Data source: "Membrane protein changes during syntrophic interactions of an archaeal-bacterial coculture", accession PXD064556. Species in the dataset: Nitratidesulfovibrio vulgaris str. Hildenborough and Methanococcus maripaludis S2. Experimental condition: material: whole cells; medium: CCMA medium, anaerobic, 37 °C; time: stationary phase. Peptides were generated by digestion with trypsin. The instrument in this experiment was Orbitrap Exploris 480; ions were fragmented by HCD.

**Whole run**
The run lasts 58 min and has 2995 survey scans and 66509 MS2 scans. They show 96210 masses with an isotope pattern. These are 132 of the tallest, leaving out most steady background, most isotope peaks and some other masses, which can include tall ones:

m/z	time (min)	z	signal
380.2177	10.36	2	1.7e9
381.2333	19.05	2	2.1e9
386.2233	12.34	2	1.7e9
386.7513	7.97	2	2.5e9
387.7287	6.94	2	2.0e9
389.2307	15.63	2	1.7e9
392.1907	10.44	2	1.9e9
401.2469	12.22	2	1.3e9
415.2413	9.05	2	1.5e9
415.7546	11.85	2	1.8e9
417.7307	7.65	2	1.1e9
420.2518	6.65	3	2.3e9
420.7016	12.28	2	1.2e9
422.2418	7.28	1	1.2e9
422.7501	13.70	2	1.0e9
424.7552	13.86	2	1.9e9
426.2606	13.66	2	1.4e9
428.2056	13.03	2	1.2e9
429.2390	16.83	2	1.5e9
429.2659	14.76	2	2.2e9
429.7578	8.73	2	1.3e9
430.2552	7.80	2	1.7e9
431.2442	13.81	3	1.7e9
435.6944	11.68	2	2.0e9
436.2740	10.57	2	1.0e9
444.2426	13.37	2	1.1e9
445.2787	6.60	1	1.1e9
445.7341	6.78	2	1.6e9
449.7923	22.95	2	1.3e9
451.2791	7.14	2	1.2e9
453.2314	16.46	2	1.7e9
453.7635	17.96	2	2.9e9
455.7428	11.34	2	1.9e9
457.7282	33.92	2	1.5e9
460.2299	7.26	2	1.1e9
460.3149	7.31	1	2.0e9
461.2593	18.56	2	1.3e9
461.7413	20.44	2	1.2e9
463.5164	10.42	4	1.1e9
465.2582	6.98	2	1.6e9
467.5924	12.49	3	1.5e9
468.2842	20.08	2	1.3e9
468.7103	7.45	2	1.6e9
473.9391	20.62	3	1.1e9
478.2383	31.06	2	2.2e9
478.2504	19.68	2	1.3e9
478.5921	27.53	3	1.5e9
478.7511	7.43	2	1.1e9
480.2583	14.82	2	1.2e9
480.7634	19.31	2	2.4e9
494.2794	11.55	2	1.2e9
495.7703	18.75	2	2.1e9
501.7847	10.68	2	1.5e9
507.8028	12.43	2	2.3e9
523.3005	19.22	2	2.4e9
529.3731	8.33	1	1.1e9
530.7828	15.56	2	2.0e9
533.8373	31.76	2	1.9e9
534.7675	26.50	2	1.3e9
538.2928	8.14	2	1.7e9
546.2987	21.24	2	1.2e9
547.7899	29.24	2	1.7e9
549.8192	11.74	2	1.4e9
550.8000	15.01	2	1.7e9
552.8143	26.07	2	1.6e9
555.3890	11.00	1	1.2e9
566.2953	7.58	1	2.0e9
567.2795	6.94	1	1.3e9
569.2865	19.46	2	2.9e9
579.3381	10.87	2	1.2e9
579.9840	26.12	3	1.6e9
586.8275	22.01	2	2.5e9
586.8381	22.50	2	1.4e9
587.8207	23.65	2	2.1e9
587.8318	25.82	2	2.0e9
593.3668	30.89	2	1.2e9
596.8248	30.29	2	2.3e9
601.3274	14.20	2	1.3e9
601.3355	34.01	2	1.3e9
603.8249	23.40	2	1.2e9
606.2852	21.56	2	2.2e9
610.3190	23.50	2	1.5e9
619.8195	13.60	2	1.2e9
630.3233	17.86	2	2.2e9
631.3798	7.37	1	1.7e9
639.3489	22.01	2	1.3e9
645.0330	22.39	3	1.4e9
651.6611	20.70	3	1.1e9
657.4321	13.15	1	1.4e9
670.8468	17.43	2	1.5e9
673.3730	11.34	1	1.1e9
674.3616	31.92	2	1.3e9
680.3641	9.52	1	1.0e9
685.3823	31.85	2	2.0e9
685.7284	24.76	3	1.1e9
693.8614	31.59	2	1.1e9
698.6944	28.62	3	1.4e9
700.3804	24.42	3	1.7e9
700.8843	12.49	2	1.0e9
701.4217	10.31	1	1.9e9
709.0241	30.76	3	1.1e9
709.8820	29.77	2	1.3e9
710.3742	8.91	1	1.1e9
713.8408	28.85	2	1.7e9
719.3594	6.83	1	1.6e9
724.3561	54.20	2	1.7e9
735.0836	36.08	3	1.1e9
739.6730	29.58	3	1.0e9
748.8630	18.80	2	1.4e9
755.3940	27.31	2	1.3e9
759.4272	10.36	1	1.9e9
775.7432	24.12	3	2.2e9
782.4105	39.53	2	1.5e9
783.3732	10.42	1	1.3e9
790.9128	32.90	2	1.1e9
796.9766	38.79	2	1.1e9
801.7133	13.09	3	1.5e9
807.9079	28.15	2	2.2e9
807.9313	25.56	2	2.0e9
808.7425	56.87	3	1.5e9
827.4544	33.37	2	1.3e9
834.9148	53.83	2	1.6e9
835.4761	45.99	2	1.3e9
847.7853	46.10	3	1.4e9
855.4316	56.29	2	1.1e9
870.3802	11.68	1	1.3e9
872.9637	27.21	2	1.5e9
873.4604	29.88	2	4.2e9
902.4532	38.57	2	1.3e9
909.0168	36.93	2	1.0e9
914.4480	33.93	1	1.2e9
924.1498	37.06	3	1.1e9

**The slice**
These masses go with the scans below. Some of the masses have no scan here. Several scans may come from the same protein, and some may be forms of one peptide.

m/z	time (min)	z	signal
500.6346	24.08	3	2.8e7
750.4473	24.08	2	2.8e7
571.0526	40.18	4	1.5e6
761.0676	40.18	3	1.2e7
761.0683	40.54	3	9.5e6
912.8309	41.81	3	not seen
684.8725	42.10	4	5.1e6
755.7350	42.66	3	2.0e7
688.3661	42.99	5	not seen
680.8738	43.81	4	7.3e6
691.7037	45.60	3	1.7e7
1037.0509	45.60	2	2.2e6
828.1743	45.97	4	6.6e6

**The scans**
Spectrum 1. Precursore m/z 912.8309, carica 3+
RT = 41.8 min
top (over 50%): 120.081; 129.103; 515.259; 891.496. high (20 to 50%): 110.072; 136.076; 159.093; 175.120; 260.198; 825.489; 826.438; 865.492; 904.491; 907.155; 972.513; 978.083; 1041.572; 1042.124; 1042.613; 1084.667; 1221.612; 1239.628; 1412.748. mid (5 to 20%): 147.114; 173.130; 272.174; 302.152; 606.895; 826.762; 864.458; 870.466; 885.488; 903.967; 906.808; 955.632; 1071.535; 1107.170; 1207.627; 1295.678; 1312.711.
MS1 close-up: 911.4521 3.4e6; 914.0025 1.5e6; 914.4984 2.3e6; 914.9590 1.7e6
Peak annotations: 147.114 = y1+ +K, 260.198 = y2+ +L, 955.632 = y8+, 1084.667 = y9+ +E, 606.895 = y10++ +K, 978.083 = y17++, 1042.124 = y18++ +K, 1295.678 = b22++, 129.103 = y1-H2O+, 891.496 = parent-CH4SO+++, 906.808 = parent-H2O+++, 907.155 = parent-NH3+++, 120.081 = immonium F
Match: M(ox)DDFEKIINSLSDKEVILRVDLK
Match confidence: good, 90%
Protein: Uncharacterized protein (MMP0373, Q6M098, Methanococcus maripaludis)

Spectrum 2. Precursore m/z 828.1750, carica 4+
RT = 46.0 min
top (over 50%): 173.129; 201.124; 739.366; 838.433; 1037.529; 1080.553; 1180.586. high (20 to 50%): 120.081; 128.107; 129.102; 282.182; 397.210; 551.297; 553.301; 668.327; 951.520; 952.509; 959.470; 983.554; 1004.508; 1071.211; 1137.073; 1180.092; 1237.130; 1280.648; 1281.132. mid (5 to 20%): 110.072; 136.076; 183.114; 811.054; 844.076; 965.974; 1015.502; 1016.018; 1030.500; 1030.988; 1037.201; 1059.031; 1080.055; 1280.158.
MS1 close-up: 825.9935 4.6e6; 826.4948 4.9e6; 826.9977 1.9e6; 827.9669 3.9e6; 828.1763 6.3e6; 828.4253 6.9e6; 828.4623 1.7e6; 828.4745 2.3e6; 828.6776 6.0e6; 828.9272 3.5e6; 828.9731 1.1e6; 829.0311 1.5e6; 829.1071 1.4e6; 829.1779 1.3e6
Peak annotations: 397.210 = y3+ +SYK, 553.301 = y5+ +GV, 668.327 = y6+ +D, 739.366 = y7+ +A, 838.433 = y8+ +V, 951.520 = y9+ +L, 1080.553 = y10+ +E, 1037.201 = y27+++, 201.124 = b2+ +VT, 965.974 = b17++, 1059.031 = b18++ +W, 1180.092 = b20++ +IE, 129.102 = y1-H2O+, 183.114 = b2-H2O+, 282.182 = b3-H2O+, 173.129 = a2+, 110.072 = immonium H, 136.076 = immonium Y, 1180.586 = b20++ isotope
Match: VTVGSVAHPMEEKHWIEWIELVADGVSYK
Match confidence: good, 90%
Protein: Desulfoferrodoxin (dfx, P20418, Nitratidesulfovibrio vulgaris)

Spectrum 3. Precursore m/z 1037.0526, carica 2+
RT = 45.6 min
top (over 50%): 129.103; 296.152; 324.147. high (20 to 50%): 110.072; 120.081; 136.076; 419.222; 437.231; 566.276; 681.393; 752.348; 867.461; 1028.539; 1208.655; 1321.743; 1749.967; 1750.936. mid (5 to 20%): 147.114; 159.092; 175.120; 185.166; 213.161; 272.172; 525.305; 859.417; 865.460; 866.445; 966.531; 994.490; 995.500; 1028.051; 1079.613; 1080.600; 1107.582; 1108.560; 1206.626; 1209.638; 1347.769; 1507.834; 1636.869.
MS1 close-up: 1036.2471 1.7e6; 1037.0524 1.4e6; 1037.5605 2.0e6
Peak annotations: 147.114 = y1+ +K, 525.305 = y4+ +SYK, 681.393 = y6+ +GV, 867.461 = y8+ +AD, 966.531 = y9+ +V, 1079.613 = y10+ +L, 1208.655 = y11+ +E, 1321.743 = y12+ +I, 1507.834 = y13+ +W, 1636.869 = y14+ +E, 1749.967 = y15+ +I, 324.147 = b2+ +HW, 437.231 = b3+ +I, 566.276 = b4+ +E, 752.348 = b5+ +W, 994.490 = b7+ +IE, 1107.582 = b8+ +L, 1206.626 = b9+ +V, 129.103 = y1-H2O+, 419.222 = b3-H2O+, 296.152 = a2+, 1028.051 = parent-H2O++, 1028.539 = parent-NH3++, 185.166 = internal-LV-CO, 213.161 = internal-LV, 110.072 = immonium H, 136.076 = immonium Y, 159.092 = immonium W, 995.500 = b7+ isotope
Match: HWIEWIELVADGVSYKK
Match confidence: firm, 99%
Protein: Desulfoferrodoxin (dfx, P20418, Nitratidesulfovibrio vulgaris)

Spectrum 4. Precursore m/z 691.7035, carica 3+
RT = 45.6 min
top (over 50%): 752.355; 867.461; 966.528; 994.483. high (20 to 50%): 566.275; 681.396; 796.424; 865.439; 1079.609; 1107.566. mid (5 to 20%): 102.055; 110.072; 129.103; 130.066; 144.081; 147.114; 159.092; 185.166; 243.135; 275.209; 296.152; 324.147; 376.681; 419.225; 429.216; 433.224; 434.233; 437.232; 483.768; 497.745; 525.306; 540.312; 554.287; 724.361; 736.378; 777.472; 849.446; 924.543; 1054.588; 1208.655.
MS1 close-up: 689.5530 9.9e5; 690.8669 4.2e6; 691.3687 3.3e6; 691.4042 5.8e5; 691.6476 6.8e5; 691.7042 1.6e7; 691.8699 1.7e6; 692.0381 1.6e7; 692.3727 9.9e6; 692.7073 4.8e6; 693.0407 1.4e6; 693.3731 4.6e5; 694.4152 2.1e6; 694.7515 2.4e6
Same neutral mass as scan 3, at another charge and at about the same time. The peaks in common include scan 3's b8+, y1+, y4+, y6+, y8+, y9+, y10+ and y11+.
Peak annotations: 147.114 = y1+ +K, 275.209 = y2+ +K, 525.306 = y4+ +SY, 681.396 = y6+ +GV, 796.424 = y7+ +D, 867.461 = y8+ +A, 434.233 = y8++, 966.528 = y9+ +V, 483.768 = y9++, 1079.609 = y10+ +L, 540.312 = y10++, 1208.655 = y11+ +E, 324.147 = b2+ +HW, 437.232 = b3+ +I, 566.275 = b4+ +E, 752.355 = b5+ +W, 376.681 = b5++, 865.439 = b6+ +I, 433.224 = b6++, 994.483 = b7+ +E, 497.745 = b7++, 1107.566 = b8+ +L, 554.287 = b8++, 129.103 = y1-H2O+, 849.446 = y8-H2O+, 419.225 = b3-H2O+, 296.152 = a2+, 724.361 = a5+, 243.135 = internal-IE, 429.216 = internal-WIE, 102.055 = immonium E, 110.072 = immonium H, 159.092 = immonium W
Match: HWIEWIELVADGVSYKK
Match confidence: firm, 99%
Protein: Desulfoferrodoxin (dfx, P20418, Nitratidesulfovibrio vulgaris)

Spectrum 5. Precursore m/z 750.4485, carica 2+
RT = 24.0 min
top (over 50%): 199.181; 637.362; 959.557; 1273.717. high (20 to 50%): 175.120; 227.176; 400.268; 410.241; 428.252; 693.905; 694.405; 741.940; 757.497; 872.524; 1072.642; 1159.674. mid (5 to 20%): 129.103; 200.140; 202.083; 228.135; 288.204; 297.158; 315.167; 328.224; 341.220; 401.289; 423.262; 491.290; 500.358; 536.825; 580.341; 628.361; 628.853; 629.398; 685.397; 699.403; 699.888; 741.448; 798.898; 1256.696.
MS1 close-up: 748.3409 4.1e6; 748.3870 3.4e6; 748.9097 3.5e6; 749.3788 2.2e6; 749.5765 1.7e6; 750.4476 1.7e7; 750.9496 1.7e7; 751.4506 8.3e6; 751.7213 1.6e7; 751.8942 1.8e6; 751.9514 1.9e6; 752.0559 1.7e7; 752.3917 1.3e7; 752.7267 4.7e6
Peak annotations: 175.120 = y1+ +R, 288.204 = y2+ +L, 401.289 = y3+ +I, 500.358 = y4+ +V, 629.398 = y5+ +E, 757.497 = y6+ +K, 872.524 = y7+ +D, 959.557 = y8+ +S, 1072.642 = y9+ +L, 536.825 = y9++, 1159.674 = y10+ +S, 580.341 = y10++, 1273.717 = y11+ +N, 637.362 = y11++, 693.905 = y12++ +I, 227.176 = b2+ +II, 341.220 = b3+ +N, 428.252 = b4+ +S, 1256.696 = y11-NH3+, 628.853 = y11-NH3++, 685.397 = y12-NH3++, 410.241 = b4-H2O+, 199.181 = a2+, 741.448 = parent-H2O++, 741.940 = parent-NH3++, 200.140 = internal-IN-CO, 202.083 = internal-NS, 228.135 = internal-IN, 297.158 = internal-INS-H2O, 315.167 = internal-INS, 694.405 = y12++ isotope
Match: IINSLSDKEVILR
Match confidence: firm, 99%
Protein: Uncharacterized protein (MMP0373, Q6M098, Methanococcus maripaludis)

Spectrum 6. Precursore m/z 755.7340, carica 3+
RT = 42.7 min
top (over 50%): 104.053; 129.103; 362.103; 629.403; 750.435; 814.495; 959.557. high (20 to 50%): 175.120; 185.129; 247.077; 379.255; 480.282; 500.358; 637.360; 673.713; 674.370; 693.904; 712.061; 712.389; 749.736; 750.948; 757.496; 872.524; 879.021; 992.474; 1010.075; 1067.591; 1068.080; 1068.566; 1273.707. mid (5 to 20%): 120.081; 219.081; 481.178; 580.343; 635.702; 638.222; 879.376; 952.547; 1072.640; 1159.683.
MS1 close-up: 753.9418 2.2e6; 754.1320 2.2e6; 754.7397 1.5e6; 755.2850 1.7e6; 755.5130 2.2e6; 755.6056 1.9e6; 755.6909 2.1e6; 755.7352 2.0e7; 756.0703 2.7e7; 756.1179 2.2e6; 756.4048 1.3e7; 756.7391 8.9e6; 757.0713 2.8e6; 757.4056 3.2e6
Against scan 5, the neutral mass is about 765.30 Da heavier. The peaks in common include that scan's y7+, y8+, y9+, y10+, y10++, y11+, y11++ and y12++. Shifted by that mass: scan 5's b2+ to 992.474 (b8+ here).
Peak annotations: 175.120 = y1+ +R, 500.358 = y4+ +VIL, 629.403 = y5+ +E, 757.496 = y6+ +K, 379.255 = y6++, 872.524 = y7+ +D, 959.557 = y8+ +S, 480.282 = y8++, 1072.640 = y9+ +L, 1159.683 = y10+ +S, 580.343 = y10++, 1273.707 = y11+ +N, 637.360 = y11++, 693.904 = y12++ +I, 750.435 = y13++ +I, 814.495 = y14++ +K, 879.021 = y15++ +E, 952.547 = y16++ +F, 1010.075 = y17++ +D, 673.713 = y17+++, 1067.591 = y18++ +D, 247.077 = b2+ +MD, 362.103 = b3+ +D, 638.222 = b5+ +FE, 879.376 = b7+ +KI, 992.474 = b8+ +I, 219.081 = a2+, 749.736 = parent-H2O+++, 104.053 = immonium M, 120.081 = immonium F
Match: MDDFEKIINSLSDKEVILR
Match confidence: firm, 99%
Protein: Uncharacterized protein (MMP0373, Q6M098, Methanococcus maripaludis)

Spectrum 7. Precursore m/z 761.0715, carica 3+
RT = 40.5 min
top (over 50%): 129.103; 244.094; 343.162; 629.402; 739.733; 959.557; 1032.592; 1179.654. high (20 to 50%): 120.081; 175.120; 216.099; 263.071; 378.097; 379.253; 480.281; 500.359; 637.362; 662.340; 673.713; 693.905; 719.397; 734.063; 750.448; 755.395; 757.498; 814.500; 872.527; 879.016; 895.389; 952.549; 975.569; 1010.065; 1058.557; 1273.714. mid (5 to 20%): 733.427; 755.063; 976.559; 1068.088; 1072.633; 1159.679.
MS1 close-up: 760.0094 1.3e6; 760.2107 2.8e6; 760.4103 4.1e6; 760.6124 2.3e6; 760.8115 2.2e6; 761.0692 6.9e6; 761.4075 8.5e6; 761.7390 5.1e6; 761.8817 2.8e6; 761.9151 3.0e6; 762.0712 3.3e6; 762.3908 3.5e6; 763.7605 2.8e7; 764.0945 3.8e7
Relative to scan 6, this peptide measures about 16.01 Da heavier. The peaks in common include scan 6's y11++, y12++, y13++, y14++, y15++, y16++, y17++ and y17+++. Moved by the same mass: scan 6's b7+ to 895.389.
Peak annotations: 175.120 = y1+ +R, 500.359 = y4+ +VIL, 629.402 = y5+ +E, 757.498 = y6+ +K, 379.253 = y6++, 872.527 = y7+ +D, 959.557 = y8+ +S, 480.281 = y8++, 1072.633 = y9+ +L, 1159.679 = y10+ +S, 1273.714 = y11+ +N, 637.362 = y11++, 693.905 = y12++ +I, 750.448 = y13++ +I, 814.500 = y14++ +K, 879.016 = y15++ +E, 952.549 = y16++ +F, 1010.065 = y17++ +D, 673.713 = y17+++, 263.071 = b2+ +M(ox)D, 378.097 = b3+ +D, 895.389 = b7+, 739.733 = parent-CH4SO+++, 755.063 = parent-H2O+++, 755.395 = parent-NH3+++, 120.081 = immonium F
Match: M(ox)DDFEKIINSLSDKEVILR
Match confidence: firm, 99%
Protein: Uncharacterized protein (MMP0373, Q6M098, Methanococcus maripaludis)
Likely also present: NEVFGPVVAVFSTR (2+, m/z 761.41): 244.094 = b2+, 343.162 = b3+, 975.569 = y9+, 1032.592 = y10+, 1179.654 = y11+

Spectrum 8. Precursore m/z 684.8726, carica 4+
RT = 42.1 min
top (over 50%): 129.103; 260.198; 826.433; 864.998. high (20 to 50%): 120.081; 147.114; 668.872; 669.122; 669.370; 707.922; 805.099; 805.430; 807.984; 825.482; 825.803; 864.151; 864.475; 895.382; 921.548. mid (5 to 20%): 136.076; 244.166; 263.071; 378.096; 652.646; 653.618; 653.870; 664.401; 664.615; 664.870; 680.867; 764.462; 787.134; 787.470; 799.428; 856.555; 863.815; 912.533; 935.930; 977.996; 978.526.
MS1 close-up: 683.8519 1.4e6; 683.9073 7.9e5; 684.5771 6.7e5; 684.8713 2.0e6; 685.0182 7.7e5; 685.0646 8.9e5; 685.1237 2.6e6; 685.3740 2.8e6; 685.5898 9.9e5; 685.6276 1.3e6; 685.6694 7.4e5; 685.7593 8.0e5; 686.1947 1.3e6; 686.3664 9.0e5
Compared with scan 7, the neutral mass is about 455.27 Da heavier. Shared peaks include that scan's b2+, b3+ and b7+. Shifted by that mass, divided by the ion's charge: that scan's y8++ to 707.922 (y12++ here), y11++ to 864.998 (y15++ here), y12++ to 921.548 (y16++ here), y17+++ to 825.482 (y21+++ here).
Peak annotations: 147.114 = y1+ +K, 260.198 = y2+ +L, 856.555 = y7+, 664.401 = y11++, 707.922 = y12++ +S, 764.462 = y13++ +L, 807.984 = y14++ +S, 864.998 = y15++ +N, 921.548 = y16++ +I, 787.134 = y20+++, 825.482 = y21+++ +D, 863.815 = y22+++ +D, 263.071 = b2+ +M(ox)D, 378.096 = b3+ +D, 895.382 = b7+, 826.433 = b21+++, 129.103 = y1-H2O+, 912.533 = y16-H2O++, 668.872 = parent-CH4SO++++, 120.081 = immonium F, 669.122 = parent-CH4SO++++ isotope, 669.370 = parent-CH4SO++++ 2nd isotope, 787.470 = y20+++ isotope, 864.151 = y22+++ isotope
Match: M(ox)DDFEKIINSLSDKEVILRVDLK
Match confidence: firm, 99%
Protein: Uncharacterized protein (MMP0373, Q6M098, Methanococcus maripaludis)

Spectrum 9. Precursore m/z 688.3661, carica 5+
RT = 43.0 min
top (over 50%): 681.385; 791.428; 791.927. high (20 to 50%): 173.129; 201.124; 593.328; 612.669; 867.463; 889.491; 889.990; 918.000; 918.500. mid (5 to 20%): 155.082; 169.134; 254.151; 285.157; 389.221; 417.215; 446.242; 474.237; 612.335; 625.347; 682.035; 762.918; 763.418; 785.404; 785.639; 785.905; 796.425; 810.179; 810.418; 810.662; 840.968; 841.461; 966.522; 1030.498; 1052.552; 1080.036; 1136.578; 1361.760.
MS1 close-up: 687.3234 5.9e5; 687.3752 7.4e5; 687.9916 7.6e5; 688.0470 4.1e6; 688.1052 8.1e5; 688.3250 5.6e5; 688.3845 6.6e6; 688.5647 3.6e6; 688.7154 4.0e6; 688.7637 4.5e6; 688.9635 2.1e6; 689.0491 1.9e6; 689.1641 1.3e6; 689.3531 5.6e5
Against scan 3, the neutral mass is about 1364.70 Da heavier. Shared peaks include that scan's y6+, y8+ and y9+.
Peak annotations: 681.385 = y6+, 796.425 = y7+ +D, 867.463 = y8+ +A, 966.522 = y9+ +V, 201.124 = b2+ +VT, 254.151 = y4-H2O++, 810.418 = y14-NH3++, 173.129 = a2+
Match: VTVGSVAHPMEEKHWIEWIELVADGVSYKK
Match confidence: tentative, 60%
Protein: Desulfoferrodoxin (dfx, P20418, Nitratidesulfovibrio vulgaris), if the peptide is right

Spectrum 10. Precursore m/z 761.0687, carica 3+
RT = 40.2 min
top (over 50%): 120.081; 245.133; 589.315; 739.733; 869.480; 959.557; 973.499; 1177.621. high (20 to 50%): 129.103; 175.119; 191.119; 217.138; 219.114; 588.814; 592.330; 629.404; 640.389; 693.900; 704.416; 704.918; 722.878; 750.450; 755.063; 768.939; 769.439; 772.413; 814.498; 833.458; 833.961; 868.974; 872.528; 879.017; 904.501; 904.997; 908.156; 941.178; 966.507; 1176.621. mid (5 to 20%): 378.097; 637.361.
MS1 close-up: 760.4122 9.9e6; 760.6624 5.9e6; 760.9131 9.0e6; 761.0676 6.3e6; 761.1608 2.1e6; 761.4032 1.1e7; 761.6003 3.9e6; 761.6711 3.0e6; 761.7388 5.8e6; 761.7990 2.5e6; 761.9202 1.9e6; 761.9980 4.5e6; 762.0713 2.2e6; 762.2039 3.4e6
The same precursor as scan 7 and at about the same time. Shared peaks include scan 7's y5+, y7+, y8+, y11++, y12++, y13++, y14++ and y15++.
Peak annotations: 175.119 = y1+ +R, 629.404 = y5+, 872.528 = y7+ +DK, 959.557 = y8+ +S, 637.361 = y11++ +NSL, 693.900 = y12++ +I, 750.450 = y13++ +I, 814.498 = y14++ +K, 879.017 = y15++ +E, 378.097 = b3+ +M(ox)DD, 739.733 = parent-CH4SO+++, 755.063 = parent-H2O+++, 120.081 = immonium F
Match: M(ox)DDFEKIINSLSDKEVILR
Match confidence: firm, 99%
Protein: Uncharacterized protein (MMP0373, Q6M098, Methanococcus maripaludis)

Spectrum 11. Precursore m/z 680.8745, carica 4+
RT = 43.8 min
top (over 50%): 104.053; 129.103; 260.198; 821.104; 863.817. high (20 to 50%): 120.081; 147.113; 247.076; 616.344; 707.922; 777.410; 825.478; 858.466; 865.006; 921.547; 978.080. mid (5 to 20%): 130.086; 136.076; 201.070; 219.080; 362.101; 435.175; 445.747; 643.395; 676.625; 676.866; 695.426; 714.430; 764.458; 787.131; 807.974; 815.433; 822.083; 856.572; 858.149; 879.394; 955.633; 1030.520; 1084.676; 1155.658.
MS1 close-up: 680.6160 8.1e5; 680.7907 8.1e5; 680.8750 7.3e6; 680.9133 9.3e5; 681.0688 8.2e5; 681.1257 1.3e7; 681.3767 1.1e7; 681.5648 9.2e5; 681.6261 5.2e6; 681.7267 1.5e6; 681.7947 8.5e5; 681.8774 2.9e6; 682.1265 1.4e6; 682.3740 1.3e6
Against scan 8, the neutral mass is about 15.99 Da lighter. Recurring here: scan 8's y12++, y13++, y14++, y15++, y16++, y20+++, y21+++ and y22+++. Shifted by that mass, divided by the ion's charge: scan 8's b2+ to 247.076, b3+ to 362.101, b7+ to 879.394, b21+++ to 821.104.
Peak annotations: 147.113 = y1+ +K, 260.198 = y2+ +L, 856.572 = y7+, 955.633 = y8+ +V, 1084.676 = y9+ +E, 707.922 = y12++ +SDK, 764.458 = y13++ +L, 807.974 = y14++ +S, 865.006 = y15++ +N, 921.547 = y16++ +I, 978.080 = y17++ +I, 787.131 = y20+++ +FEK, 825.478 = y21+++ +D, 863.817 = y22+++ +D, 247.076 = b2+ +MD, 362.101 = b3+ +D, 879.394 = b7+, 821.104 = b21+++, 129.103 = y1-H2O+, 130.086 = y1-NH3+, 219.080 = a2+, 676.625 = parent-NH3++++, 104.053 = immonium M, 120.081 = immonium F
Match: MDDFEKIINSLSDKEVILRVDLK
Match confidence: firm, 99%
Protein: Uncharacterized protein (MMP0373, Q6M098, Methanococcus maripaludis)

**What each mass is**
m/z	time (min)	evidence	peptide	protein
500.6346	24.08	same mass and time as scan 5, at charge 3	IINSLSDKEVILR	Uncharacterized protein (Q6M098)
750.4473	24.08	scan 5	IINSLSDKEVILR	Uncharacterized protein (Q6M098)
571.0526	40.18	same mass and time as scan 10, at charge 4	M(ox)DDFEKIINSLSDKEVILR	Uncharacterized protein (Q6M098)
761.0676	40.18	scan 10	M(ox)DDFEKIINSLSDKEVILR	Uncharacterized protein (Q6M098)
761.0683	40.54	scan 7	M(ox)DDFEKIINSLSDKEVILR	Uncharacterized protein (Q6M098)
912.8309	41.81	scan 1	M(ox)DDFEKIINSLSDKEVILRVDLK	Uncharacterized protein (Q6M098)
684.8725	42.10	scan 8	M(ox)DDFEKIINSLSDKEVILRVDLK	Uncharacterized protein (Q6M098)
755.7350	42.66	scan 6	MDDFEKIINSLSDKEVILR	Uncharacterized protein (Q6M098)
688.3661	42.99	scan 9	VTVGSVAHPMEEKHWIEWIELVADGVSYKK (uncertain)	dfx, if the peptide is right
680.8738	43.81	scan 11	MDDFEKIINSLSDKEVILRVDLK	Uncharacterized protein (Q6M098)
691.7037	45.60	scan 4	HWIEWIELVADGVSYKK	dfx
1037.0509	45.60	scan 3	HWIEWIELVADGVSYKK	dfx
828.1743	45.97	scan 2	VTVGSVAHPMEEKHWIEWIELVADGVSYK	dfx

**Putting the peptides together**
- Scans 1, 5, 6, 7, 8, 10 and 11: 3 peptides of Uncharacterized protein (MMP0373, Q6M098, Methanococcus maripaludis). These scans cover residues 1-23 of its 82 residues.
- Scans 2, 3 and 4: 2 peptides of Desulfoferrodoxin (dfx, P20418, Nitratidesulfovibrio vulgaris). These scans cover residues 62-91 of its 126 residues. Scan 9 may belong here too.